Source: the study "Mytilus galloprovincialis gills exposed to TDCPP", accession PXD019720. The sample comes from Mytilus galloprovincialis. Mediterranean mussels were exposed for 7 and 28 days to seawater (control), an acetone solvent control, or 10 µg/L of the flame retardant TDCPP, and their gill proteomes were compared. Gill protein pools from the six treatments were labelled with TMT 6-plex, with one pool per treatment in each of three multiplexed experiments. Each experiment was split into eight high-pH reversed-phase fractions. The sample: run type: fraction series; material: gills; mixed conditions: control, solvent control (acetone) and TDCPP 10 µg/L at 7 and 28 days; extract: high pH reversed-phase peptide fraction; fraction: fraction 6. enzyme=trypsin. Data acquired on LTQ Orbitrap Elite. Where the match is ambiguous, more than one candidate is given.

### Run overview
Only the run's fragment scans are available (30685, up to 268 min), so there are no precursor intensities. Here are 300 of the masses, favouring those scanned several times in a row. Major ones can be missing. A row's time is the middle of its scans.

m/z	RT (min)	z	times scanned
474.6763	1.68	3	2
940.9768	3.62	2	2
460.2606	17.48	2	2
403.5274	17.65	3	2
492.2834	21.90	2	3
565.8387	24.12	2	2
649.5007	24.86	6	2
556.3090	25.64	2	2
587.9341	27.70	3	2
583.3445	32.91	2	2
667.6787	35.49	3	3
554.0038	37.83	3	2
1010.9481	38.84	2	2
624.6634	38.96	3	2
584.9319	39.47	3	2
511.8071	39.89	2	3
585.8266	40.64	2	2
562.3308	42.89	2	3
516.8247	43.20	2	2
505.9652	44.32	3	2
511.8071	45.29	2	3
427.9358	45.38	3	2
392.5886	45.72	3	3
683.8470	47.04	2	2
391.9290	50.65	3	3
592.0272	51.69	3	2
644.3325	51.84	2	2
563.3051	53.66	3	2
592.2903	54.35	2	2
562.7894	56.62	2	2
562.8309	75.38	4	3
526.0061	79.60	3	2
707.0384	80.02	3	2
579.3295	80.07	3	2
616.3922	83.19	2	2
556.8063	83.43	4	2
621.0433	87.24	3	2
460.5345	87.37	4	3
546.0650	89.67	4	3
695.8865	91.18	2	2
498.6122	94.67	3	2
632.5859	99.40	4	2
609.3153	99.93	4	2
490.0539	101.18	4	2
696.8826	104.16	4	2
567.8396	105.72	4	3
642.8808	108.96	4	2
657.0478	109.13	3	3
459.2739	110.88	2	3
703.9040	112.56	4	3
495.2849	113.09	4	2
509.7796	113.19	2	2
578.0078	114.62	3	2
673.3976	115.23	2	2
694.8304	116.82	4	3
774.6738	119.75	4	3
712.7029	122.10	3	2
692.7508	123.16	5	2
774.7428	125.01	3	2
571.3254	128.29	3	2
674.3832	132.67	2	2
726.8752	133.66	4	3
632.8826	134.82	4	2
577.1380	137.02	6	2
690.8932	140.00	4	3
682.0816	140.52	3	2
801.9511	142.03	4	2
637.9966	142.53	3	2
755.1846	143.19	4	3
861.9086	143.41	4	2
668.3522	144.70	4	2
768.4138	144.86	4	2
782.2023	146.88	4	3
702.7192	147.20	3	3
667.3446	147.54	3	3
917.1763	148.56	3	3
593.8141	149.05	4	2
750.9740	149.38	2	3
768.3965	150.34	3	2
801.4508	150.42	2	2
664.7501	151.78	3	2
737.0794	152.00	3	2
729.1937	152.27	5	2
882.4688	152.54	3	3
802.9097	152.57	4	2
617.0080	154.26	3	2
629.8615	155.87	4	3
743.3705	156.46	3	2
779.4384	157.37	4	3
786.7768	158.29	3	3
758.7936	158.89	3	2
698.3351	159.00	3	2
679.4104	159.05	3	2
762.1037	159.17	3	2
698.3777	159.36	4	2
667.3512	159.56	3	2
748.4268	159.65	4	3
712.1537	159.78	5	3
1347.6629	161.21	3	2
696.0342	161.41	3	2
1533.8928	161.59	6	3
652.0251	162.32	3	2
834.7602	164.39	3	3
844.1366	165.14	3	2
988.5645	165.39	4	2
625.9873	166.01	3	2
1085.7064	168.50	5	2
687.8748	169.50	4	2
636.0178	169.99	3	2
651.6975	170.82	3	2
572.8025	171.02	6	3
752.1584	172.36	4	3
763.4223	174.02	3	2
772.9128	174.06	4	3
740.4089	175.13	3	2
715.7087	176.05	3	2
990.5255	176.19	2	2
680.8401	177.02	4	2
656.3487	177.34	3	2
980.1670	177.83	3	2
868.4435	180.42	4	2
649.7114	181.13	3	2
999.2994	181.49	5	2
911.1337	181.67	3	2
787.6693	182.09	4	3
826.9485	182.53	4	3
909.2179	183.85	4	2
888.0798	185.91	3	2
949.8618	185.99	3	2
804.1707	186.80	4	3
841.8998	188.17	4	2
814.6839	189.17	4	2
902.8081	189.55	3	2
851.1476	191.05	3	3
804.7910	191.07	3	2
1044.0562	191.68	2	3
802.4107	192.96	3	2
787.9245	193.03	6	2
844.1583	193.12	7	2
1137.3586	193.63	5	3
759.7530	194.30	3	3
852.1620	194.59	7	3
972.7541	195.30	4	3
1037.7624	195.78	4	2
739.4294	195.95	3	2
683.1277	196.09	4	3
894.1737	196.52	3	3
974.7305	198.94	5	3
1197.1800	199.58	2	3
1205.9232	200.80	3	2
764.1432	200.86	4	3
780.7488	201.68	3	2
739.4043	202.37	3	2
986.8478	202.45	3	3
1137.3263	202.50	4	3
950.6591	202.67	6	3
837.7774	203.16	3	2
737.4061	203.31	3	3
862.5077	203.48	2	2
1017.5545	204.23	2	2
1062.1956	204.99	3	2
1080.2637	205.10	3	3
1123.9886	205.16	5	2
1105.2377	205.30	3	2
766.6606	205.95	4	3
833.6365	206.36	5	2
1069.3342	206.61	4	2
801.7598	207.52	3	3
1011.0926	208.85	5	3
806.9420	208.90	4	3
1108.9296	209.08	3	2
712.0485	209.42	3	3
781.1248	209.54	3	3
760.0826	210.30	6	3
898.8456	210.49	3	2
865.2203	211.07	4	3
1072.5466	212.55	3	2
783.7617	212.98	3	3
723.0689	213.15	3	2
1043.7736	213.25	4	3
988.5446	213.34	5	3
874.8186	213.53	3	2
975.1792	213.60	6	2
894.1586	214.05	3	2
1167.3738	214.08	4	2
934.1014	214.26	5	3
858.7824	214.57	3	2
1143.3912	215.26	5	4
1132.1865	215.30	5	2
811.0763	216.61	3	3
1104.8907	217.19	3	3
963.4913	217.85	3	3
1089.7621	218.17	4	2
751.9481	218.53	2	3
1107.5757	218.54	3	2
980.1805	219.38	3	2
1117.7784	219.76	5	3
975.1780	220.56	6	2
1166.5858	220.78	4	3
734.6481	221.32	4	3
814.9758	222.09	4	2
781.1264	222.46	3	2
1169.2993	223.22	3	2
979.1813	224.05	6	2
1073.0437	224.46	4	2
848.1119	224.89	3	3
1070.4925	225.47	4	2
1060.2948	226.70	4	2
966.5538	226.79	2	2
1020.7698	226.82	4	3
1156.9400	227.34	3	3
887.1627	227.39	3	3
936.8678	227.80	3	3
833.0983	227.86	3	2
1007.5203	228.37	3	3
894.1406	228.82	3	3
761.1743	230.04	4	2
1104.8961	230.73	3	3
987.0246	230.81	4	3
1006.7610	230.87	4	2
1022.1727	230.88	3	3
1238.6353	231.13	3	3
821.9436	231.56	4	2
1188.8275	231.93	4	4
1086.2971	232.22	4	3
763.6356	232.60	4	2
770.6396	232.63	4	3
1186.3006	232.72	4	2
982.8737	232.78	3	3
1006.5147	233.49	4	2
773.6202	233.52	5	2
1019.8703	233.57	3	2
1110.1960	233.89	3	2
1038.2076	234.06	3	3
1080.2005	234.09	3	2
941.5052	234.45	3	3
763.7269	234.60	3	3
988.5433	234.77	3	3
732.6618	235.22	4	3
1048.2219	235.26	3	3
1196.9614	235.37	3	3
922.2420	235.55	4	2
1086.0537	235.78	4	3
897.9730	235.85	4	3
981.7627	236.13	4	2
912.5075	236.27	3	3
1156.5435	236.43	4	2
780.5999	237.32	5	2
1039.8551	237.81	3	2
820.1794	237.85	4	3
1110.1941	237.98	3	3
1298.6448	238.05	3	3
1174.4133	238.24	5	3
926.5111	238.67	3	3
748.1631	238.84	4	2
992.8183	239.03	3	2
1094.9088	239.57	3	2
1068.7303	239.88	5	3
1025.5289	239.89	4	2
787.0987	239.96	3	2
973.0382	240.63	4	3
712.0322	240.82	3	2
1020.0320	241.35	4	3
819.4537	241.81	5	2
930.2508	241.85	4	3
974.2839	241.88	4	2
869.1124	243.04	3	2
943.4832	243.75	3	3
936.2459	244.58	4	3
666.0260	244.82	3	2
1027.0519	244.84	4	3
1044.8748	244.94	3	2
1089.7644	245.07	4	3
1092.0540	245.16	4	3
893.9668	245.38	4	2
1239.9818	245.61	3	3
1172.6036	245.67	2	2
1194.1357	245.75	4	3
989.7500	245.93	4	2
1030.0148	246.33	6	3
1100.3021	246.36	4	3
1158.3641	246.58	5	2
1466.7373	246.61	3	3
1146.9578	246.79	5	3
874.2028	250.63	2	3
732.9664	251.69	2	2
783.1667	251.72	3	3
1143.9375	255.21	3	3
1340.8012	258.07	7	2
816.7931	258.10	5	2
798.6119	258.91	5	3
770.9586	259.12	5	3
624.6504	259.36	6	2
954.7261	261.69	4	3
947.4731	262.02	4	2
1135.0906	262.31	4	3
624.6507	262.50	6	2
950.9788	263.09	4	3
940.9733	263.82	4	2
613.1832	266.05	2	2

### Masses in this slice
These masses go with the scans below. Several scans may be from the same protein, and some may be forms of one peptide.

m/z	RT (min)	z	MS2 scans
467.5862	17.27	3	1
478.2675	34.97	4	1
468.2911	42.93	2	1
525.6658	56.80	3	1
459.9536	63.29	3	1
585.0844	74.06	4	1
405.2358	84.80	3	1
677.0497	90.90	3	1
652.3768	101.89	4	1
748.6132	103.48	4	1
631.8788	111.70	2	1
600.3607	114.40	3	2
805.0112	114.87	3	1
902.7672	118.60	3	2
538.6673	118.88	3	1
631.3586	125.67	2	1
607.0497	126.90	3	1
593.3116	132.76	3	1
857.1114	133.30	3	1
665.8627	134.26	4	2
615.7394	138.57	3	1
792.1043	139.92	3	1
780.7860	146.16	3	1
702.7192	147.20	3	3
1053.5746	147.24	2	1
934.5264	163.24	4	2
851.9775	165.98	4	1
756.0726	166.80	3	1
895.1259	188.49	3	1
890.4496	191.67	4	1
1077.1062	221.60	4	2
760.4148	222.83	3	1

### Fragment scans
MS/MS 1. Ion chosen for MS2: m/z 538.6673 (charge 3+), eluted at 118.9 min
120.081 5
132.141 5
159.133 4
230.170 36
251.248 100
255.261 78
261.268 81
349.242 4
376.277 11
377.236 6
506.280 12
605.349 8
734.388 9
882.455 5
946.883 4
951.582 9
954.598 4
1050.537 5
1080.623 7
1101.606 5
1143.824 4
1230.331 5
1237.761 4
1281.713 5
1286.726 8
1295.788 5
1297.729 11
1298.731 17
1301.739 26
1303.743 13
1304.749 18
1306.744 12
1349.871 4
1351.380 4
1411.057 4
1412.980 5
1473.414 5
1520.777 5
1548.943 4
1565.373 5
Interpreted peaks: 120.08 -> imm. F | 230.17 -> whole tag | 349.24 -> a1 | 376.28 -> y1 | 377.24 -> b1 | 506.28 -> b2 | 605.35 -> b3 | 734.39 -> b4 | 1237.76 -> y6
Rank 1: [TMT6plex]-FEVEFK[TMT6plex]K[TMT6plex]
Confidence: high, 90%
Competing matches: nothing close
From: Uncharacterized protein (MGAL_10B077548, A0A8B6G9E9)

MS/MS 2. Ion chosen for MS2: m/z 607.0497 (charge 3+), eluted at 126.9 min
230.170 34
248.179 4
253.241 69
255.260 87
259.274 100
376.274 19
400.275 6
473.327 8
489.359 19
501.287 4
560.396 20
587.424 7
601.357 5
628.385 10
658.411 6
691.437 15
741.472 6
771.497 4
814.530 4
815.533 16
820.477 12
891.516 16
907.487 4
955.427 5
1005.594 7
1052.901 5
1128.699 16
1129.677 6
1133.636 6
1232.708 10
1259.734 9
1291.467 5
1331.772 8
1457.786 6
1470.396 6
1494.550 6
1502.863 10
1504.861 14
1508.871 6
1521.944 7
Interpreted peaks: 230.17 -> whole tag | 376.27 -> y1 | 489.36 -> y2 | 560.40 -> y3 | 587.42 -> b1 | 691.44 -> y4 | 815.53 -> b3 | 820.48 -> y5 | 891.52 -> y6 | 1128.70 -> b6 | 1133.64 -> y8 | 1232.71 -> y9 | 1259.73 -> b7
Rank 1: [TMT6plex]-K[TMT6plex]VEIAEMALK[TMT6plex]
Confidence: very high, 99%
Competing matches: nothing close
From: Cilia- and flagella-associated protein 263 (MGAL_10B007640, A0A8B6G7C8)

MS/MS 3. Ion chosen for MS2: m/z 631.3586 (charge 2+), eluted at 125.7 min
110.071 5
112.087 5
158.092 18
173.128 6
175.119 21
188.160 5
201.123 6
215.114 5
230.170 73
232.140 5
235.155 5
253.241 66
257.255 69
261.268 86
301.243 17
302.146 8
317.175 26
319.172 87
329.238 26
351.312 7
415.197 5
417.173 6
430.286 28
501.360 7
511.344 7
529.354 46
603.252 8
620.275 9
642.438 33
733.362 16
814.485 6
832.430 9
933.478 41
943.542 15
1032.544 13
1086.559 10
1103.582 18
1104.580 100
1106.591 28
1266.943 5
Interpreted peaks: 112.09 -> imm. R-NH3 | 158.09 -> y1-NH3 | 173.13 -> int. TV-CO | 175.12 -> y1 | 201.12 -> int. TV | 215.11 -> y2-NH3 | 230.17 -> whole tag | 232.14 -> y2 | 301.24 -> a1 | 302.15 -> y3-NH3 | 319.17 -> y3 | 329.24 -> b1 | 415.20 -> int. IWD | 417.17 -> y4-NH3 | 430.29 -> b2 | 501.36 -> a3 | 511.34 -> b3-H2O | 529.35 -> b3 | 603.25 -> y5-NH3 | 620.28 -> y5 | 642.44 -> b4 | 733.36 -> y6 | 832.43 -> y7 | 933.48 -> y8 | 943.54 -> b6
Rank 1: [TMT6plex]-VTVIWDSGR
Confidence: very high, 99%
Competing matches: nothing close
From: Poly [ADP-ribose] polymerase (MGAL_10B083871, A0A8B6CDI4)

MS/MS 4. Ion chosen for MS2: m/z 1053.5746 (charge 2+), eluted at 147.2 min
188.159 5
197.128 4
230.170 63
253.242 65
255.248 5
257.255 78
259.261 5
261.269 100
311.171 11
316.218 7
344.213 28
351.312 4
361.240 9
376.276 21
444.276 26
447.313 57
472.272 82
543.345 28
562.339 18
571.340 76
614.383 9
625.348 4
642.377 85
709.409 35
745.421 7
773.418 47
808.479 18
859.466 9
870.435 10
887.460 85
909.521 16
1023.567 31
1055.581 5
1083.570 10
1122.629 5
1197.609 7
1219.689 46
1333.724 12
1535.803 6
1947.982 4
Interpreted peaks: 197.13 -> int. PV | 230.17 -> whole tag | 311.17 -> int. NPV | 316.22 -> a1 | 344.21 -> b1 | 376.28 -> y1 | 444.28 -> a2 | 447.31 -> y2 | 472.27 -> b2 | 543.35 -> a3 | 562.34 -> y3 | 571.34 -> b3 | 614.38 -> a4 | 625.35 -> b4-NH3 | 642.38 -> b4 | 709.41 -> y4 | 745.42 -> a5 | 773.42 -> b5 | 808.48 -> y5 | 859.47 -> a6 | 870.44 -> b6-NH3 | 887.46 -> b6 | 909.52 -> y6 | 1023.57 -> y7 | 1122.63 -> y8 | 1219.69 -> y9 | 1333.72 -> y10 | 1535.80 -> y12
Rank 1: [TMT6plex]-NQVAMNPVNTVFDAK[TMT6plex]
Confidence: very high, 99%
Competing matches: nothing close
From: Heat shock 70kDa protein 1/8 (MGAL_10B072421, A0A8B6E734)

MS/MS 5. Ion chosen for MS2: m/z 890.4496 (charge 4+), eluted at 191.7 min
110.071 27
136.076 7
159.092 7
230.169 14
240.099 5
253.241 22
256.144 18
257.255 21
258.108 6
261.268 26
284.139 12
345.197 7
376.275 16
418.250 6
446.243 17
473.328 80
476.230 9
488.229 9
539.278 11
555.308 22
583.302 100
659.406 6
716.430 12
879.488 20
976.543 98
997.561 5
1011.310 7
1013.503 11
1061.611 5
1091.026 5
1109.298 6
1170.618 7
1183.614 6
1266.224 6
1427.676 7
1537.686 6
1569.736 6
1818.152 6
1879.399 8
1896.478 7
Interpreted peaks: 110.07 -> imm. H | 136.08 -> imm. Y | 159.09 -> imm. W | 230.17 -> whole tag | 240.10 -> int. EQ-H2O | 256.14 -> int. PW-CO | 258.11 -> int. EQ | 284.14 -> int. PW | 345.20 -> b1 | 376.28 -> y1 | 418.25 -> a2 | 446.24 -> b2 | 473.33 -> y2 | 488.23 -> int. PWFG | 555.31 -> a3 | 583.30 -> b3 | 659.41 -> y3 | 716.43 -> y4 | 879.49 -> y5 | 976.54 -> y6 | 1013.50 -> b6 | 1170.62 -> y8 | 1183.61 -> b8 | 1569.74 -> b11
Rank 1: [TMT6plex]-DTHPWFGIEQEYTLLDVDGHPYGWPK[TMT6plex]
Confidence: very high, 99%
Competing matches: nothing close
From: Glutamine synthetase (MGAL_10B038405, A0A8B6F225)

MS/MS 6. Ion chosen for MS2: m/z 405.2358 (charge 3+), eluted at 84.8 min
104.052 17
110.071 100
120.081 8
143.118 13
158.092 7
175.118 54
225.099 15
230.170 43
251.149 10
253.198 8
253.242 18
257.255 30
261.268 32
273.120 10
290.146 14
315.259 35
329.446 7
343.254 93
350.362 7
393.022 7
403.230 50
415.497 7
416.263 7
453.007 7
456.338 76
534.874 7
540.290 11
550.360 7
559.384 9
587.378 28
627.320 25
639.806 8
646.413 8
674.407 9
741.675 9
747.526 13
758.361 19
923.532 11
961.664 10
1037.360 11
Interpreted peaks: 104.05 -> imm. M | 110.07 -> imm. H | 158.09 -> y1-NH3 | 175.12 -> y1 | 225.10 -> int. SH | 230.17 -> whole tag | 251.15 -> int. HL | 273.12 -> y2-NH3 | 290.15 -> y2 | 315.26 -> a1 | 343.25 -> b1 | 403.23 -> y3 | 456.34 -> b2 | 540.29 -> y4 | 559.38 -> a3 | 587.38 -> b3 | 627.32 -> y5 | 646.41 -> a4 | 674.41 -> b4 | 758.36 -> y6
Rank 1: [TMT6plex]-LIMSHLDR
Confidence: very high, 99%
Competing matches: nothing close
From: Phosphotriesterase-related protein (MGAL_10B082741, A0A8B6FMZ1)

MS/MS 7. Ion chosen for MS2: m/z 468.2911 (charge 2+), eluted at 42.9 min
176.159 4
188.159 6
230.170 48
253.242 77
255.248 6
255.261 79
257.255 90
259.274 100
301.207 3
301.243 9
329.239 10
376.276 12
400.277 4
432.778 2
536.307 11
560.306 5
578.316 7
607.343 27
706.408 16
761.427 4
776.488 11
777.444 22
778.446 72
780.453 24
Interpreted peaks: no ion series assigned
Rank 1: unknown

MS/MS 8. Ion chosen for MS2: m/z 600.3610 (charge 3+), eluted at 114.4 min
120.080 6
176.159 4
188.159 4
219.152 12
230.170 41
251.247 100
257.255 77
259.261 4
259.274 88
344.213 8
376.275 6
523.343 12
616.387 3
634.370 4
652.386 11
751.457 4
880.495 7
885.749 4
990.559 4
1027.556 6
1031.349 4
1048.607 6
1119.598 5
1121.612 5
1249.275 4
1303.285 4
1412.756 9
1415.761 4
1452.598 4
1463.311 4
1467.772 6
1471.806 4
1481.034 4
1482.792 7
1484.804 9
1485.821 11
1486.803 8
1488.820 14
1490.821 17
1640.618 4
Interpreted peaks: 120.08 -> imm. F | 230.17 -> whole tag | 344.21 -> b1 | 376.28 -> y1 | 523.34 -> y2 | 634.37 -> y3-H2O | 652.39 -> y3 | 751.46 -> y4 | 880.50 -> y5 | 1027.56 -> y6 | 1048.61 -> b5
Rank 1: [TMT6plex]-NAK[TMT6plex]FEVEFK[TMT6plex]
Confidence: high, 90%
Competing matches: nothing close
From: Uncharacterized protein (MGAL_10B077548, A0A8B6G9E9)

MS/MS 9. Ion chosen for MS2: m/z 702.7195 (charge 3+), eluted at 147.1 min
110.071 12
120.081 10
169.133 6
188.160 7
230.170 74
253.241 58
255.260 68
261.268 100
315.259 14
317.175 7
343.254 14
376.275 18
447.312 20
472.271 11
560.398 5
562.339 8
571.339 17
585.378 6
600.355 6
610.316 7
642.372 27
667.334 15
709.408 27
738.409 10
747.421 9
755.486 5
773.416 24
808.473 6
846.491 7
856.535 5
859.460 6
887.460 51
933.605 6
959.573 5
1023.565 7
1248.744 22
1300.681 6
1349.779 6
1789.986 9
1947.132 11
Same neutral mass as scan 4, at another charge and at about the same time. The peaks in common include scan 4's b5, b6, y1, y2, y3, y4, y5 and y7.
Interpreted peaks: 120.08 -> imm. F | 230.17 -> whole tag | 376.28 -> y1 | 447.31 -> y2 | 472.27 -> b2 | 562.34 -> y3 | 571.34 -> b3 | 642.37 -> b4 | 709.41 -> y4 | 773.42 -> b5 | 808.47 -> y5 | 859.46 -> a6 | 887.46 -> b6 | 1023.57 -> y7
Rank 1: [TMT6plex]-NQVAMNPVNTVFDAK[TMT6plex]
Confidence: very high, 99%
Competing matches: nothing close
From: Heat shock 70kDa protein 1/8 (MGAL_10B072421, A0A8B6E734)

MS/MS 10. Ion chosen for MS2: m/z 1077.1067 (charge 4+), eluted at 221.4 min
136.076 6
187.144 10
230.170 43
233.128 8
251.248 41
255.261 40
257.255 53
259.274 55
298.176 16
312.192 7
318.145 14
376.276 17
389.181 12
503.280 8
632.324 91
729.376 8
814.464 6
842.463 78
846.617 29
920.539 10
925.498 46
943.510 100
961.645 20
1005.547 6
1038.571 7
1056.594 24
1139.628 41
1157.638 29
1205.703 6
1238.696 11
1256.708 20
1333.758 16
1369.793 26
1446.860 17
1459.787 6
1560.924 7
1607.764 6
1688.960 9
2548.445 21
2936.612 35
Interpreted peaks: 136.08 -> imm. Y | 230.17 -> whole tag | 312.19 -> int. PLT | 318.15 -> int. PYG | 376.28 -> y1 | 389.18 -> int. PYGA | 503.28 -> b2 | 632.32 -> b3 | 729.38 -> b4 | 814.46 -> a5 | 842.46 -> b5 | 846.62 -> y3 | 925.50 -> b6-H2O | 943.51 -> b6 | 961.65 -> y4 | 1038.57 -> b7-H2O | 1056.59 -> b7 | 1139.63 -> b8-H2O | 1157.64 -> b8 | 1205.70 -> y6 | 1238.70 -> b9-H2O | 1256.71 -> b9 | 1333.76 -> y7 | 1369.79 -> b10 | 1446.86 -> y8 | 2548.45 -> y15 | 2936.61 -> y19
Rank 1: [TMT6plex]-WSEPLTITVLPYGAPEEFK[TMT6plex]EILQEDDK[TMT6plex]IK[TMT6plex]
Confidence: very high, 99%
Competing matches: nothing close
From: Phosphoinositide phospholipase C (MGAL_10B063215, A0A8B6GJX6)

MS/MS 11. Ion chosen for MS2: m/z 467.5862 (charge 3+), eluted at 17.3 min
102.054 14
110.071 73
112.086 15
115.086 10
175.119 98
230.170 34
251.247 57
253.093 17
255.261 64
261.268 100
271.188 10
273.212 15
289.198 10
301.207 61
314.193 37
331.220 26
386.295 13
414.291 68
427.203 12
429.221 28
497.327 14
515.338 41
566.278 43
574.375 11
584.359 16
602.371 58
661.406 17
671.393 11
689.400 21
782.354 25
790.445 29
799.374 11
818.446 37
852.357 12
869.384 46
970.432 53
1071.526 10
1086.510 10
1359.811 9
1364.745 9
Interpreted peaks: 102.05 -> imm. E | 110.07 -> imm. H | 112.09 -> imm. R-NH3 | 175.12 -> y1 | 230.17 -> whole tag | 253.09 -> int. HD | 273.21 -> a1 | 301.21 -> b1 | 314.19 -> y2-NH3 | 331.22 -> y2 | 386.30 -> a2 | 414.29 -> b2 | 429.22 -> y3-NH3 | 497.33 -> b3-H2O | 515.34 -> b3 | 566.28 -> y4-NH3 | 574.38 -> a4 | 584.36 -> b4-H2O | 602.37 -> b4 | 661.41 -> a5 | 671.39 -> b5-H2O | 689.40 -> b5 | 782.35 -> y6-NH3 | 790.45 -> a6 | 799.37 -> y6 | 818.45 -> b6 | 869.38 -> y7-NH3 | 970.43 -> y8-NH3
Rank 1: [TMT6plex]-ALTSSEHDRR
Confidence: very high, 99%
Competing matches: nothing close
From: Rootletin (MGAL_10B000947, A0A8B6DRF6)

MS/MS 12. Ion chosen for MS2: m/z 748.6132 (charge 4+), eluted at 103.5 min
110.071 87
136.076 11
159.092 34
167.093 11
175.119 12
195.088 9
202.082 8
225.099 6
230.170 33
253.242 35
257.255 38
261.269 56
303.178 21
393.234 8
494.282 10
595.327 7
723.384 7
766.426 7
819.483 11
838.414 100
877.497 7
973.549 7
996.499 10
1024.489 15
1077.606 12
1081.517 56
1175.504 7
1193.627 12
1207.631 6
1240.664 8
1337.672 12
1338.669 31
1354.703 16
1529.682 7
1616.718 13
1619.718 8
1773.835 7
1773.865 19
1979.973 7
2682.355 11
Interpreted peaks: 110.07 -> imm. H | 136.08 -> imm. Y | 159.09 -> imm. W | 167.09 -> int. GH-CO | 175.12 -> y1 | 195.09 -> int. GH | 202.08 -> int. SN | 225.10 -> int. HS | 230.17 -> whole tag | 393.23 -> b1 | 494.28 -> b2 | 595.33 -> b3 | 723.38 -> b4 | 838.41 -> b5 | 877.50 -> y5 | 973.55 -> y6-NH3 | 996.50 -> a6 | 1024.49 -> b6 | 1077.61 -> y7 | 1081.52 -> b7 | 1240.66 -> y8 | 1337.67 -> y9-NH3 | 1354.70 -> y9 | 1619.72 -> b12-H2O | 1773.87 -> y13
Rank 1: [TMT6plex]-YTTQDWGHSNSMNYSLSEK[TMT6plex]ER
Confidence: very high, 99%
Competing matches: nothing close
From: Tektin (MGAL_10B037938, A0A8B6HQ37)

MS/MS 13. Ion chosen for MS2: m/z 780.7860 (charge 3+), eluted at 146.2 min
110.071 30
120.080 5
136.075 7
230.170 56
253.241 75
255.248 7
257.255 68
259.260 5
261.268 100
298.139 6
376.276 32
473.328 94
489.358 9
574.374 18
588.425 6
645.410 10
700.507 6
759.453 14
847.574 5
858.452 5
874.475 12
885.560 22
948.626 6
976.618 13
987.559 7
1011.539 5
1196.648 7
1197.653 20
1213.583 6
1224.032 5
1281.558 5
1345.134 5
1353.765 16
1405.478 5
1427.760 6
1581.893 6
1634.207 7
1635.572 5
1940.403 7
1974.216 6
Interpreted peaks: 120.08 -> imm. F | 136.08 -> imm. Y | 230.17 -> whole tag | 376.28 -> y1 | 473.33 -> y2 | 574.37 -> y3 | 645.41 -> y4 | 700.51 -> b2 | 759.45 -> y5 | 847.57 -> b3 | 874.48 -> y6 | 948.63 -> a4 | 976.62 -> b4 | 987.56 -> y7 | 1353.77 -> b7 | 1581.89 -> b9
Rank 1: [TMT6plex]-IK[TMT6plex]FEVYDLDNATPK[TMT6plex]
Confidence: very high, 99%
Competing matches: nothing close
From: Copine-3 (MGAL_10B054994, A0A8B6HA48)

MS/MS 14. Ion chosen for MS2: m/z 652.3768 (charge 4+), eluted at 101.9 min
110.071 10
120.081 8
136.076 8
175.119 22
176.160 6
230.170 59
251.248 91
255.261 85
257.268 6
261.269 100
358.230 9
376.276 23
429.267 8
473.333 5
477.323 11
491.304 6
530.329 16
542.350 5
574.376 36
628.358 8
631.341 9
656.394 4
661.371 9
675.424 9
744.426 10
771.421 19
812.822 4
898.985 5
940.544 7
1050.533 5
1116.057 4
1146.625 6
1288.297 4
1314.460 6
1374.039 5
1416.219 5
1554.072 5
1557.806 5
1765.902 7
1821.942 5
Interpreted peaks: 136.08 -> imm. Y | 175.12 -> y1 | 230.17 -> whole tag | 358.23 -> b1 | 429.27 -> b2 | 530.33 -> y4 | 542.35 -> b3 | 656.39 -> b4 | 771.42 -> b5 | 1050.53 -> y8
Rank 1: [TMT6plex]-QALNDAK[TMT6plex]K[TMT6plex]QNYDLLER
Confidence: high, 90%
Competing matches: nothing close
From: Rootletin (MGAL_10B000947, A0A8B6DRF6)

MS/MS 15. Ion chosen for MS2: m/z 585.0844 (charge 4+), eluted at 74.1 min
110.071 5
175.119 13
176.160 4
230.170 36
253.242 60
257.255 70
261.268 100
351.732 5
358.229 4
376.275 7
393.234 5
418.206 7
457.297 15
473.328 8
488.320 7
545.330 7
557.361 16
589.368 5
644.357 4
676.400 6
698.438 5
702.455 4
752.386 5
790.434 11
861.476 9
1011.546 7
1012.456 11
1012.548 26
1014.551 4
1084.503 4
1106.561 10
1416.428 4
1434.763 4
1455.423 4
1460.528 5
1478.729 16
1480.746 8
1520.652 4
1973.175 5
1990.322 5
Interpreted peaks: 175.12 -> y1 | 230.17 -> whole tag | 351.73 -> b2 2+ | 488.32 -> y4 | 589.37 -> y5 | 676.40 -> y6 | 702.46 -> b2 | 790.43 -> y7 | 861.48 -> y8 | 1106.56 -> y10
Rank 1: [TMT6plex]-K[TMT6plex]N[Deamidated]GK[TMT6plex]DNMANSTITVR
Confidence: high, 90%
Competing matches: nothing close
From: Copine-3 (MGAL_10B054994, A0A8B6HA48)

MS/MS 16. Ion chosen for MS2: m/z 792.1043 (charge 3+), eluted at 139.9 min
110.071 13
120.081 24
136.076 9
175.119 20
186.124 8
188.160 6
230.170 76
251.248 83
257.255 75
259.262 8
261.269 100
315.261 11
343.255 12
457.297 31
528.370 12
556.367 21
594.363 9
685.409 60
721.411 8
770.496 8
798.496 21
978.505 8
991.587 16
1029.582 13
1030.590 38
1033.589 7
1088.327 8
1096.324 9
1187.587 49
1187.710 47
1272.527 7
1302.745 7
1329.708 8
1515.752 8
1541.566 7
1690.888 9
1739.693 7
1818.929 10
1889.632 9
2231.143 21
Interpreted peaks: 175.12 -> y1 | 230.17 -> whole tag | 315.26 -> a1 | 343.26 -> b1 | 457.30 -> b2 | 528.37 -> a3 | 556.37 -> b3 | 594.36 -> y8 2+ | 685.41 -> b4 | 770.50 -> a5 | 798.50 -> b5 | 991.59 -> y6 | 1187.59 -> b8 | 1187.71 -> y8 | 1302.75 -> y9 | 1818.93 -> y13
Rank 1: [TMT6plex]-INVELC[Carbamidomethyl]NDPVMK[TMT6plex]SLQR
Confidence: very high, 99%
Competing matches: nothing close
From: Tektin (MGAL_10B037938, A0A8B6HQ37)

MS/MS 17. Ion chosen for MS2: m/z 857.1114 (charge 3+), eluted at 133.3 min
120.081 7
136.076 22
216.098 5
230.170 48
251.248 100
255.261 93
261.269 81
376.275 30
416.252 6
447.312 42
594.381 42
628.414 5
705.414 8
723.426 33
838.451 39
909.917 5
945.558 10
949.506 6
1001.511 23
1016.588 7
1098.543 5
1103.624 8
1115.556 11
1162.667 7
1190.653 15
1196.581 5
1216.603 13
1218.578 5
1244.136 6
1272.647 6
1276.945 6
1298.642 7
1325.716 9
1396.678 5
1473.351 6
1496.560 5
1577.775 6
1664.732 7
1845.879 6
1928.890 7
Interpreted peaks: 120.08 -> imm. F | 136.08 -> imm. Y | 216.10 -> int. TN | 230.17 -> whole tag | 376.28 -> y1 | 416.25 -> b1 | 447.31 -> y2 | 594.38 -> y3 | 705.41 -> y4-H2O | 723.43 -> y4 | 838.45 -> y5 | 945.56 -> b4 | 1001.51 -> y6 | 1016.59 -> b5 | 1103.62 -> b6 | 1115.56 -> y7 | 1162.67 -> a7 | 1190.65 -> b7 | 1216.60 -> y8
Rank 1: [TMT6plex]-WK[TMT6plex]GDASSYTNYDEFAK[TMT6plex]
Confidence: very high, 99%
Competing matches: nothing close
From: Uncharacterized protein (MGAL_10B077548, A0A8B6G9E9)

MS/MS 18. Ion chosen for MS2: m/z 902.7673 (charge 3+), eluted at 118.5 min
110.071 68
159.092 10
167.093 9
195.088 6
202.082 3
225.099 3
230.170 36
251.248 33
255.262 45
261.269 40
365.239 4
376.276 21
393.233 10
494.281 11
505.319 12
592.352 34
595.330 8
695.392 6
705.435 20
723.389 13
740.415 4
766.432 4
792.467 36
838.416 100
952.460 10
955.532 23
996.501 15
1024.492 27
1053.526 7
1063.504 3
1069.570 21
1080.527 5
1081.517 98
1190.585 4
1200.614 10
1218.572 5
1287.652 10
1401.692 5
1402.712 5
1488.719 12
Against scan 12, this peptide measures about 285.14 Da lighter. The peaks in common include that scan's b1, b2, b3, b4, b5, b6 and b7. Shifted by that mass: scan 12's y5 to 592.35 (y3 here), y7 to 792.47 (y5 here), y8 to 955.53 (y6 here), y9 to 1069.57 (y7 here), y13 to 1488.72 (y11 here).
Interpreted peaks: 110.07 -> imm. H | 159.09 -> imm. W | 167.09 -> int. GH-CO | 195.09 -> int. GH | 202.08 -> int. SN | 225.10 -> int. HS | 230.17 -> whole tag | 365.24 -> a1 | 376.28 -> y1 | 393.23 -> b1 | 494.28 -> b2 | 505.32 -> y2 | 592.35 -> y3 | 595.33 -> b3 | 695.39 -> a4 | 705.44 -> y4 | 723.39 -> b4 | 792.47 -> y5 | 838.42 -> b5 | 955.53 -> y6 | 996.50 -> a6 | 1024.49 -> b6 | 1053.53 -> a7 | 1063.50 -> b7-H2O | 1069.57 -> y7 | 1081.52 -> b7 | 1190.59 -> a8 | 1200.61 -> y8 | 1218.57 -> b8 | 1287.65 -> y9 | 1401.69 -> y10 | 1488.72 -> y11
Rank 1: [TMT6plex]-YTTQDWGHSNSMNYSLSEK[TMT6plex]
Confidence: very high, 99%
Competing matches: nothing close
From: Tektin (MGAL_10B037938, A0A8B6HQ37)

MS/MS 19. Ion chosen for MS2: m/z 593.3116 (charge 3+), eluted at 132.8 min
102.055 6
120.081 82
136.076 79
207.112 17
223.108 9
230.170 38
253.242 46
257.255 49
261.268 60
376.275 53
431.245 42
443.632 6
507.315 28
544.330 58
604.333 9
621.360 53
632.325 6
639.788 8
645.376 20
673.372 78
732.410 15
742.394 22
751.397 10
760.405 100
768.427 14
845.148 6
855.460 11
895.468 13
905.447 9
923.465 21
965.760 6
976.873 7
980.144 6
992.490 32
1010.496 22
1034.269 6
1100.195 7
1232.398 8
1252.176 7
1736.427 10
Interpreted peaks: 102.06 -> imm. E | 120.08 -> imm. F | 136.08 -> imm. Y | 230.17 -> whole tag | 376.28 -> y1 | 431.25 -> b2 | 507.32 -> y2 | 544.33 -> b3 | 604.33 -> y3-NH3 | 621.36 -> y3 | 645.38 -> a4 | 673.37 -> b4 | 732.41 -> a5 | 742.39 -> b5-H2O | 751.40 -> y4-NH3 | 760.41 -> b5 | 768.43 -> y4 | 855.46 -> y5 | 895.47 -> a6 | 923.47 -> b6 | 992.49 -> b7-H2O | 1010.50 -> b7
Rank 1: [TMT6plex]-NSLESYSFNMK[TMT6plex]
Confidence: very high, 99%
Competing matches: nothing close
From: Heat shock 70kDa protein 1/8 (MGAL_10B072421, A0A8B6E734)

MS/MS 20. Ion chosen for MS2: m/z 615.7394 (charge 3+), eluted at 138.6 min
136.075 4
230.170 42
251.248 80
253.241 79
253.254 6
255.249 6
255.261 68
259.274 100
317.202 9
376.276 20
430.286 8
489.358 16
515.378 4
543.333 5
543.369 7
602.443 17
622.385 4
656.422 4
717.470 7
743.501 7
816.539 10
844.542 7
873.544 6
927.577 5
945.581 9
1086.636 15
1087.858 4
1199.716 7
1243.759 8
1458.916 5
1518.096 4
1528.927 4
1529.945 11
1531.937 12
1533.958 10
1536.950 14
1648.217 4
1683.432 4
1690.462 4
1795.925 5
Interpreted peaks: 230.17 -> whole tag | 317.20 -> b1 | 376.28 -> y1 | 430.29 -> b2 | 489.36 -> y2 | 515.38 -> a3 | 543.37 -> b3 | 602.44 -> y3 | 622.39 -> b7 2+ | 717.47 -> y4 | 816.54 -> y5 | 927.58 -> y6-H2O | 945.58 -> y6 | 1243.76 -> b7
Rank 1: [TMT6plex]-SLIK[TMT6plex]EVDIIK[TMT6plex]
Confidence: very high, 99%
Competing matches: nothing close
From: Tektin (MGAL_10B037938, A0A8B6HQ37)

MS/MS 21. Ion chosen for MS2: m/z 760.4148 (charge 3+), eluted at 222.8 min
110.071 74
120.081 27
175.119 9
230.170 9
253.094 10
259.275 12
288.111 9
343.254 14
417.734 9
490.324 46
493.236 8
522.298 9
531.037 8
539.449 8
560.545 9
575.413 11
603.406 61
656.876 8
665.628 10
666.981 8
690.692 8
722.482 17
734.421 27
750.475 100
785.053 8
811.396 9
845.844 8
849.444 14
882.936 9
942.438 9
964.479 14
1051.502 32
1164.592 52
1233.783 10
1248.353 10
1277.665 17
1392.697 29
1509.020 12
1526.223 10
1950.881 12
Interpreted peaks: 110.07 -> imm. H | 120.08 -> imm. F | 175.12 -> y1 | 230.17 -> whole tag | 253.09 -> int. HD | 343.25 -> b1 | 490.32 -> b2 | 575.41 -> a3 | 603.41 -> b3 | 722.48 -> a4 | 734.42 -> y6 | 750.48 -> b4 | 849.44 -> y7 | 964.48 -> y8 | 1051.50 -> y9 | 1164.59 -> y10 | 1277.67 -> y11 | 1392.70 -> y12
Rank 1: [TMT6plex]-IFLFHDIISDDEIGFLR
Confidence: very high, 99%
Competing matches: nothing close
From: Prolyl 4-hydroxylase (MGAL_10B073135, A0A8B6FS43)

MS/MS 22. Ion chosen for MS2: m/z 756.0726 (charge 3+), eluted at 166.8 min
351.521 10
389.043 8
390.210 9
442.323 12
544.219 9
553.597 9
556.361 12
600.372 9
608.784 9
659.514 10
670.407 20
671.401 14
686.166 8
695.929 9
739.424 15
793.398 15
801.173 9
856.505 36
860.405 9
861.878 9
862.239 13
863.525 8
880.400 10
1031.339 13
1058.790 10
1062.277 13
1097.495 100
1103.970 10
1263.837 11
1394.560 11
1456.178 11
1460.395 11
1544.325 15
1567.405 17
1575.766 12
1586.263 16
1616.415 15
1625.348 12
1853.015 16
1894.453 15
Interpreted peaks: 390.21 -> y3 | 442.32 -> b2 | 556.36 -> b3 | 670.41 -> b4 | 739.42 -> b5-H2O | 856.51 -> b6 | 1097.50 -> y9
Rank 1: [TMT6plex]-LVNNSVITVPAYFNDSQR
Confidence: high, 90%
Competing matches: nothing close
From: Heat shock 70kDa protein 1/8 (MGAL_10B072421, A0A8B6E734)

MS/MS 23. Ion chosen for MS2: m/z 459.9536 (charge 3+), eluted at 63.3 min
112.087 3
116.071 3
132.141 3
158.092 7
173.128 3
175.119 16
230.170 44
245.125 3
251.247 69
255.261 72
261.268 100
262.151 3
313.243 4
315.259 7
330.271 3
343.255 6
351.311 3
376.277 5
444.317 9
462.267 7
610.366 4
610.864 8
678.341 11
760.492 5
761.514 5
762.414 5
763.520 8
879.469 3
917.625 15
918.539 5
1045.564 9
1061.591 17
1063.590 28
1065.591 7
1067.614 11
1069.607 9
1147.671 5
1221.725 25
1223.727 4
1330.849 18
Interpreted peaks: 112.09 -> imm. R-NH3 | 158.09 -> y1-NH3 | 175.12 -> y1 | 230.17 -> whole tag | 245.13 -> y2-NH3 | 262.15 -> y2 | 315.26 -> a1 | 343.26 -> b1 | 462.27 -> y4 | 678.34 -> y6
Rank 1: [TMT6plex]-LK[TMT6plex]SEISSR
Confidence: high, 90%
Competing matches: nothing close
From: Cilia- and flagella-associated protein 263 (MGAL_10B007640, A0A8B6G7C8)

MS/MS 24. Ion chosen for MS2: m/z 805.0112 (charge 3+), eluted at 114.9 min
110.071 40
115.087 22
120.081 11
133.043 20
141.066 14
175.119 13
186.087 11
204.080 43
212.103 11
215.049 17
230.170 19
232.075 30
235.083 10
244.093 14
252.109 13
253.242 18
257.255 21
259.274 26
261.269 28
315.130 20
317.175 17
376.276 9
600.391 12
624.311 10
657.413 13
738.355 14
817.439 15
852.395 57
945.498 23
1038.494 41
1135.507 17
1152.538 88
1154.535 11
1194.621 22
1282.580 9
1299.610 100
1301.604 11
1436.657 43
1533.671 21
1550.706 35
Interpreted peaks: 110.07 -> imm. H | 120.08 -> imm. F | 133.04 -> imm. C(cam) | 175.12 -> y1 | 186.09 -> int. AN | 204.08 -> a2 | 232.08 -> b2 | 244.09 -> int. NE | 252.11 -> int. NH | 315.13 -> int. ANE | 624.31 -> y5 | 738.36 -> y6 | 852.40 -> y7 | 1038.49 -> y9 | 1135.51 -> y10-NH3 | 1152.54 -> y10 | 1282.58 -> y11-NH3 | 1299.61 -> y11 | 1436.66 -> y12 | 1533.67 -> y13-NH3 | 1550.71 -> y13
Rank 1: AC[Carbamidomethyl]ANEMWNHFNSVNNSFNTR
Confidence: very high, 99%
Competing matches: nothing close
From: Tektin (MGAL_10B037938, A0A8B6HQ37)

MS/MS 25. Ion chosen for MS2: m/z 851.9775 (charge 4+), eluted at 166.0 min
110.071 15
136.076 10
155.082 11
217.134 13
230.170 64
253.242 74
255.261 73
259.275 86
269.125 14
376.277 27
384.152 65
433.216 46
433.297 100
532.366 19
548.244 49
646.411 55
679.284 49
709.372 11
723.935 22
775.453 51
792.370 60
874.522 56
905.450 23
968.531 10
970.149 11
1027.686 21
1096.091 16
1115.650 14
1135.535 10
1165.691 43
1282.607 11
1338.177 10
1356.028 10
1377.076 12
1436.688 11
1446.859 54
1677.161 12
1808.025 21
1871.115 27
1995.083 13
Interpreted peaks: 136.08 -> imm. Y | 230.17 -> whole tag | 269.13 -> int. PGN | 376.28 -> y1 | 384.15 -> int. PGND | 433.30 -> y2 | 532.37 -> y3 | 646.41 -> y4 | 709.37 -> b5 | 723.94 -> b10 2+ | 775.45 -> y5 | 874.52 -> y6 | 1096.09 -> b17 2+ | 1115.65 -> y9 | 1165.69 -> b7 | 1446.86 -> b10 | 1808.03 -> b13
Rank 1: [TMT6plex]-SGTYAVK[TMT6plex]PALPYTPGNDVAGIVENVGK[TMT6plex]
Confidence: high, 90%
Competing matches: nothing close
From: NADPH2:quinone reductase (MGAL_10B030749, A0A8B6CDB6)

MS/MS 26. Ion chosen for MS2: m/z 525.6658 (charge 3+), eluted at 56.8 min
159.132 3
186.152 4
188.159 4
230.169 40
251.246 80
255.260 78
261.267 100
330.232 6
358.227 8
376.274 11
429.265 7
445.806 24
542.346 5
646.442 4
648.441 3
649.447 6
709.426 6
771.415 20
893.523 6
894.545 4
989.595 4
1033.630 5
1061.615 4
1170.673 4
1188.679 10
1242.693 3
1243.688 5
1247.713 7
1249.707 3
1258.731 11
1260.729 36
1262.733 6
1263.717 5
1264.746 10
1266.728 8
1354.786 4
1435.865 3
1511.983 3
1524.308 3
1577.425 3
Against scan 14, this peptide measures about 1031.50 Da lighter. Shared peaks include scan 14's b1, b2, b3 and b5.
Interpreted peaks: 230.17 -> whole tag | 330.23 -> a1 | 358.23 -> b1 | 376.27 -> y1 | 429.27 -> b2 | 542.35 -> b3 | 771.42 -> b5 | 1033.63 -> y5
Rank 1: [TMT6plex]-QALNDAK[TMT6plex]K[TMT6plex]
Confidence: high, 90%
Competing matches: nothing close
From: Rootletin (MGAL_10B000947, A0A8B6DRF6)

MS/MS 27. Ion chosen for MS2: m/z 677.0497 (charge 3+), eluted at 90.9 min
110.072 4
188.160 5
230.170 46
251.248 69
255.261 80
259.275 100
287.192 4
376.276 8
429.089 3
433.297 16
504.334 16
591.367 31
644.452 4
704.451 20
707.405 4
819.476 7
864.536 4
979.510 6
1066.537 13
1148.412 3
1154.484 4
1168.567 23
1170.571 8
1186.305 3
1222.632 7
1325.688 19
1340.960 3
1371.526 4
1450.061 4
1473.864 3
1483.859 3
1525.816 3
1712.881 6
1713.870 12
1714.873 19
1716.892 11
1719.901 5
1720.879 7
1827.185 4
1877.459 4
Interpreted peaks: 230.17 -> whole tag | 287.19 -> b1 | 376.28 -> y1 | 433.30 -> y2 | 504.33 -> y3 | 591.37 -> y4 | 644.45 -> b2 | 704.45 -> y5 | 819.48 -> y6 | 864.54 -> b4 | 979.51 -> y7 | 1066.54 -> y8 | 1222.63 -> y10 | 1325.69 -> b8 | 1525.82 -> b10
Rank 1: [TMT6plex]-GK[TMT6plex]YGVSC[Carbamidomethyl]DLSAGK[TMT6plex]
Confidence: very high, 99%
Competing matches: nothing close
From: Sulfhydryl light chain (MGAL_10B030682, A0A8B6HRK0)

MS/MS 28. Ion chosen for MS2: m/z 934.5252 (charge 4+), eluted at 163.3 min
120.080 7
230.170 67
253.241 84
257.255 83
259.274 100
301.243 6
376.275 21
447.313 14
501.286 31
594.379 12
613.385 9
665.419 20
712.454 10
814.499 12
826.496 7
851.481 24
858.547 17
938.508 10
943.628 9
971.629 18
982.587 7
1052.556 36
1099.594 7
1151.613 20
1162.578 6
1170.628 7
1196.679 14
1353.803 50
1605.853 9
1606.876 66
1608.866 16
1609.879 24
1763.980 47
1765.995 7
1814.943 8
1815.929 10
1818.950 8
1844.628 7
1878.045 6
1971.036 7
Interpreted peaks: 120.08 -> imm. F | 230.17 -> whole tag | 301.24 -> a1 | 376.28 -> y1 | 447.31 -> y2 | 501.29 -> b3 | 594.38 -> y3 | 613.39 -> int. PGTK[TMT6plex] | 665.42 -> y4 | 712.45 -> int. PGTK[TMT6plex]V | 826.50 -> int. PGTK[TMT6plex]VN | 851.48 -> y6 | 858.55 -> b4 | 938.51 -> y7 | 943.63 -> a5 | 971.63 -> b5 | 1052.56 -> y8 | 1151.61 -> y9 | 1353.80 -> b9 | 1763.98 -> y13
Rank 1: [TMT6plex]-VGDK[TMT6plex]LPAVDLFENDPGTK[TMT6plex]VNSGEAFAK[TMT6plex]
Confidence: very high, 99%
Competing matches: nothing close
From: Peroxiredoxin-5 (MGAL_10B088510, A0A8B6GKK6)

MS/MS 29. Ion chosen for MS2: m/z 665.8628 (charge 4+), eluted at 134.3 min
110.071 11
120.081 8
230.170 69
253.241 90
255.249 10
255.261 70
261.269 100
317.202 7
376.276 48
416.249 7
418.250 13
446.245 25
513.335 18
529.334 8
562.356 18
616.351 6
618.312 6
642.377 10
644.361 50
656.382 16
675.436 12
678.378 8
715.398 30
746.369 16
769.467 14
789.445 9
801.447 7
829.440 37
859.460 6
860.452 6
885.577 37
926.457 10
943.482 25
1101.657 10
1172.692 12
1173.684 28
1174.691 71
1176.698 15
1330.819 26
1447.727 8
Interpreted peaks: 110.07 -> imm. H | 120.08 -> imm. F | 230.17 -> whole tag | 376.28 -> y1 | 416.25 -> b1 | 513.34 -> y2 | 529.33 -> b2 | 616.35 -> int. EK[TMT6plex]E | 642.38 -> y3 | 644.36 -> b3 | 715.40 -> b4 | 789.45 -> y4 | 801.45 -> a5 | 829.44 -> b5 | 926.46 -> b6-NH3 | 943.48 -> b6
Rank 1: [TMT6plex]-WLDANNLAEK[TMT6plex]EEFEHK[TMT6plex]
Confidence: very high, 99%
Competing matches: nothing close
From: Heat shock 70kDa protein 1/8 (MGAL_10B072421, A0A8B6E734)

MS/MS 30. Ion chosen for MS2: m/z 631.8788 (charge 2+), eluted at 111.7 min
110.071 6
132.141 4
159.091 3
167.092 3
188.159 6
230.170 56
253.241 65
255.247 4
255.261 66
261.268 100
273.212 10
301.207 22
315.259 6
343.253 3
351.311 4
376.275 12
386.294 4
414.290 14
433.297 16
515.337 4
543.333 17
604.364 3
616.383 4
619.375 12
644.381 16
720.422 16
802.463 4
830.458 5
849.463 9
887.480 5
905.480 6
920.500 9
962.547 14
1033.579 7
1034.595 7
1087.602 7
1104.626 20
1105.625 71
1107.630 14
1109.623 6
Interpreted peaks: 159.09 -> imm. W | 230.17 -> whole tag | 273.21 -> a1 | 301.21 -> b1 | 376.28 -> y1 | 386.29 -> a2 | 414.29 -> b2 | 433.30 -> y2 | 515.34 -> a3 | 543.33 -> b3 | 616.38 -> a4 | 619.38 -> y3 | 644.38 -> b4 | 720.42 -> y4 | 802.46 -> a5 | 830.46 -> b5 | 849.46 -> y5 | 887.48 -> b6 | 962.55 -> y6
Rank 1: [TMT6plex]-ALETWGK[TMT6plex]
Confidence: very high, 99%
Competing matches: nothing close
From: Poly [ADP-ribose] polymerase (MGAL_10B083871, A0A8B6CDI4)

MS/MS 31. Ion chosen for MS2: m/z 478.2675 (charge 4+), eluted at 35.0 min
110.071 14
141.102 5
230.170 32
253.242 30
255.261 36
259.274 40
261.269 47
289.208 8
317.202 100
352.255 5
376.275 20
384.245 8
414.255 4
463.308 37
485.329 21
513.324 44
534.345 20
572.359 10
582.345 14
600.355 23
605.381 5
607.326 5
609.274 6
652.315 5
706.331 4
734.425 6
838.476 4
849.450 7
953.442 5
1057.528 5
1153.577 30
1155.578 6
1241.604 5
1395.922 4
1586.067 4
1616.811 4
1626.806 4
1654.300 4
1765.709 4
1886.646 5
Interpreted peaks: 110.07 -> imm. H | 230.17 -> whole tag | 289.21 -> a1 | 317.20 -> b1 | 376.28 -> y1 | 414.26 -> b2 | 463.31 -> y2 | 485.33 -> a3 | 513.32 -> b3 | 534.35 -> y3 | 572.36 -> a4 | 582.35 -> b4-H2O | 600.36 -> b4 | 605.38 -> y4 | 607.33 -> y9 2+ | 706.33 -> int. PAHRDE | 734.43 -> y5 | 849.45 -> y6
Rank 1: [TMT6plex]-SPVSPAHRDEAASK[TMT6plex]
Confidence: very high, 99%
Competing matches: nothing close
From: Uncharacterized protein (MGAL_10B055307, A0A8B6CAM7)

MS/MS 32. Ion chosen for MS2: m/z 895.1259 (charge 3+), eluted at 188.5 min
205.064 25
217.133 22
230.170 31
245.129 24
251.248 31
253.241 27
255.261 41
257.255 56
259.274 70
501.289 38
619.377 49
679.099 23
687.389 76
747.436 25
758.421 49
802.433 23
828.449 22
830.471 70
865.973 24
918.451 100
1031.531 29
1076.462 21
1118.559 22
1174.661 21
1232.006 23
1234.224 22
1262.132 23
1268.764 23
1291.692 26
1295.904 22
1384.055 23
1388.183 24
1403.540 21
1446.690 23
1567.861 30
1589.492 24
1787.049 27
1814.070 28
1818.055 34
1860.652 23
Interpreted peaks: 230.17 -> whole tag | 501.29 -> b3 | 619.38 -> y3 | 687.39 -> b5 | 747.44 -> y5 | 758.42 -> b6 | 830.47 -> y6-CH4SO | 918.45 -> b7 | 1031.53 -> b8 | 1118.56 -> b9 | 1446.69 -> b12
Rank 1: [TMT6plex]-GVDSVAC[Carbamidomethyl]ISVNDPFVM[Oxidation]GAWGK[TMT6plex]
Confidence: high, 90%
Competing matches: nothing close
From: Peroxiredoxin-5 (MGAL_10B088510, A0A8B6GKK6)

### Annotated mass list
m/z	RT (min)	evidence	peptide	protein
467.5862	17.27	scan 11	[TMT6plex]-ALTSSEHDRR	Rootletin (A0A8B6DRF6)
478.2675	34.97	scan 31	[TMT6plex]-SPVSPAHRDEAASK[TMT6plex]	Uncharacterized protein (A0A8B6CAM7)
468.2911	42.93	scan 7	unknown	-
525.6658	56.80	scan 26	[TMT6plex]-QALNDAK[TMT6plex]K[TMT6plex]	Rootletin (A0A8B6DRF6)
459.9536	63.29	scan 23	[TMT6plex]-LK[TMT6plex]SEISSR	Cilia- and flagella-associated protein 263 (A0A8B6G7C8)
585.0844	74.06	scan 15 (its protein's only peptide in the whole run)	[TMT6plex]-K[TMT6plex]N[Deamidated]GK[TMT6plex]DNMANSTITVR	Copine-3 (A0A8B6HA48) (rests on one peptide)
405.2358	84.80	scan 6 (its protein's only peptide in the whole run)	[TMT6plex]-LIMSHLDR	Phosphotriesterase-related protein (A0A8B6FMZ1) (rests on one peptide)
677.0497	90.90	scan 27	[TMT6plex]-GK[TMT6plex]YGVSC[Carbamidomethyl]DLSAGK[TMT6plex]	Sulfhydryl light chain (A0A8B6HRK0)
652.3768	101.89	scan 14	[TMT6plex]-QALNDAK[TMT6plex]K[TMT6plex]QNYDLLER	Rootletin (A0A8B6DRF6)
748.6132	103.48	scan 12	[TMT6plex]-YTTQDWGHSNSMNYSLSEK[TMT6plex]ER	Tektin (A0A8B6HQ37)
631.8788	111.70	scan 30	[TMT6plex]-ALETWGK[TMT6plex]	Poly [ADP-ribose] polymerase (A0A8B6CDI4)
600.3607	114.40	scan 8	[TMT6plex]-NAK[TMT6plex]FEVEFK[TMT6plex]	Uncharacterized protein (A0A8B6G9E9)
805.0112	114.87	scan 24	AC[Carbamidomethyl]ANEMWNHFNSVNNSFNTR	Tektin (A0A8B6HQ37)
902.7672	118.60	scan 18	[TMT6plex]-YTTQDWGHSNSMNYSLSEK[TMT6plex]	Tektin (A0A8B6HQ37)
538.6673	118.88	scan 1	[TMT6plex]-FEVEFK[TMT6plex]K[TMT6plex]	Uncharacterized protein (A0A8B6G9E9)
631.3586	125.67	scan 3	[TMT6plex]-VTVIWDSGR	Poly [ADP-ribose] polymerase (A0A8B6CDI4)
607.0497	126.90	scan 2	[TMT6plex]-K[TMT6plex]VEIAEMALK[TMT6plex]	Cilia- and flagella-associated protein 263 (A0A8B6G7C8)
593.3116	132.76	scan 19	[TMT6plex]-NSLESYSFNMK[TMT6plex]	Heat shock 70kDa protein 1/8 (A0A8B6E734)
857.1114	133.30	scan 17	[TMT6plex]-WK[TMT6plex]GDASSYTNYDEFAK[TMT6plex]	Uncharacterized protein (A0A8B6G9E9)
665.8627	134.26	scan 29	[TMT6plex]-WLDANNLAEK[TMT6plex]EEFEHK[TMT6plex]	Heat shock 70kDa protein 1/8 (A0A8B6E734)
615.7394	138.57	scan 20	[TMT6plex]-SLIK[TMT6plex]EVDIIK[TMT6plex]	Tektin (A0A8B6HQ37)
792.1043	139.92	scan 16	[TMT6plex]-INVELC[Carbamidomethyl]NDPVMK[TMT6plex]SLQR	Tektin (A0A8B6HQ37)
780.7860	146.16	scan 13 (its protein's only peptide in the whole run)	[TMT6plex]-IK[TMT6plex]FEVYDLDNATPK[TMT6plex]	Copine-3 (A0A8B6HA48) (rests on one peptide)
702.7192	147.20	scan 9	[TMT6plex]-NQVAMNPVNTVFDAK[TMT6plex]	Heat shock 70kDa protein 1/8 (A0A8B6E734)
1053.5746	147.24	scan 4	[TMT6plex]-NQVAMNPVNTVFDAK[TMT6plex]	Heat shock 70kDa protein 1/8 (A0A8B6E734)
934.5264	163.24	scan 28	[TMT6plex]-VGDK[TMT6plex]LPAVDLFENDPGTK[TMT6plex]VNSGEAFAK[TMT6plex]	Peroxiredoxin-5 (A0A8B6GKK6)
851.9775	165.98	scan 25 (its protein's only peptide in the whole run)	[TMT6plex]-SGTYAVK[TMT6plex]PALPYTPGNDVAGIVENVGK[TMT6plex]	NADPH2:quinone reductase (A0A8B6CDB6) (rests on one peptide)
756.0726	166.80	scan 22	[TMT6plex]-LVNNSVITVPAYFNDSQR	Heat shock 70kDa protein 1/8 (A0A8B6E734)
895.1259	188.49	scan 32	[TMT6plex]-GVDSVAC[Carbamidomethyl]ISVNDPFVM[Oxidation]GAWGK[TMT6plex]	Peroxiredoxin-5 (A0A8B6GKK6)
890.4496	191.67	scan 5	[TMT6plex]-DTHPWFGIEQEYTLLDVDGHPYGWPK[TMT6plex]	Glutamine synthetase (A0A8B6F225)
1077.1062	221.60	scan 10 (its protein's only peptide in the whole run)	[TMT6plex]-WSEPLTITVLPYGAPEEFK[TMT6plex]EILQEDDK[TMT6plex]IK[TMT6plex]	Phosphoinositide phospholipase C (A0A8B6GJX6) (rests on one peptide)
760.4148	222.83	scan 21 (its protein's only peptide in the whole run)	[TMT6plex]-IFLFHDIISDDEIGFLR	Prolyl 4-hydroxylase (A0A8B6FS43) (rests on one peptide)

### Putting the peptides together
- Scans 1, 8 and 17: 3 peptides of Uncharacterized protein (MGAL_10B077548, A0A8B6G9E9). These scans cover residues 8-23 and 37-46 of its 122 residues.
- Scans 2 and 23: 2 peptides of Cilia- and flagella-associated protein 263 (MGAL_10B007640, A0A8B6G7C8). These scans cover residues 282-289 and 352-361 of its 389 residues.
- Scans 3 and 30: 2 peptides of Poly [ADP-ribose] polymerase (MGAL_10B083871, A0A8B6CDI4). These scans cover residues 52-60 and 188-194 of its 1012 residues.
- Scans 4, 9, 19, 22 and 29: 4 peptides of Heat shock 70kDa protein 1/8 (MGAL_10B072421, A0A8B6E734). These scans cover residues 58-72, 139-156, 541-551 and 581-596 of its 654 residues.
- Scans 11, 14 and 26: 3 peptides of Rootletin (MGAL_10B000947, A0A8B6DRF6). These scans cover residues 84-93 and 104-119 of its 210 residues.
- Scans 12, 16, 18, 20 and 24: 5 peptides of Tektin (MGAL_10B037938, A0A8B6HQ37). These scans cover residues 88-108, 212-221, 325-344 and 401-416 of its 489 residues.
- Scans 13 and 15: 2 peptides of Copine-3 (MGAL_10B054994, A0A8B6HA48). These scans cover residues 78-91 and 121-135 of its 545 residues.
- Scans 28 and 32: 2 peptides of Peroxiredoxin-5 (MGAL_10B088510, A0A8B6GKK6). These scans cover residues 36-62 and 97-117 of its 190 residues.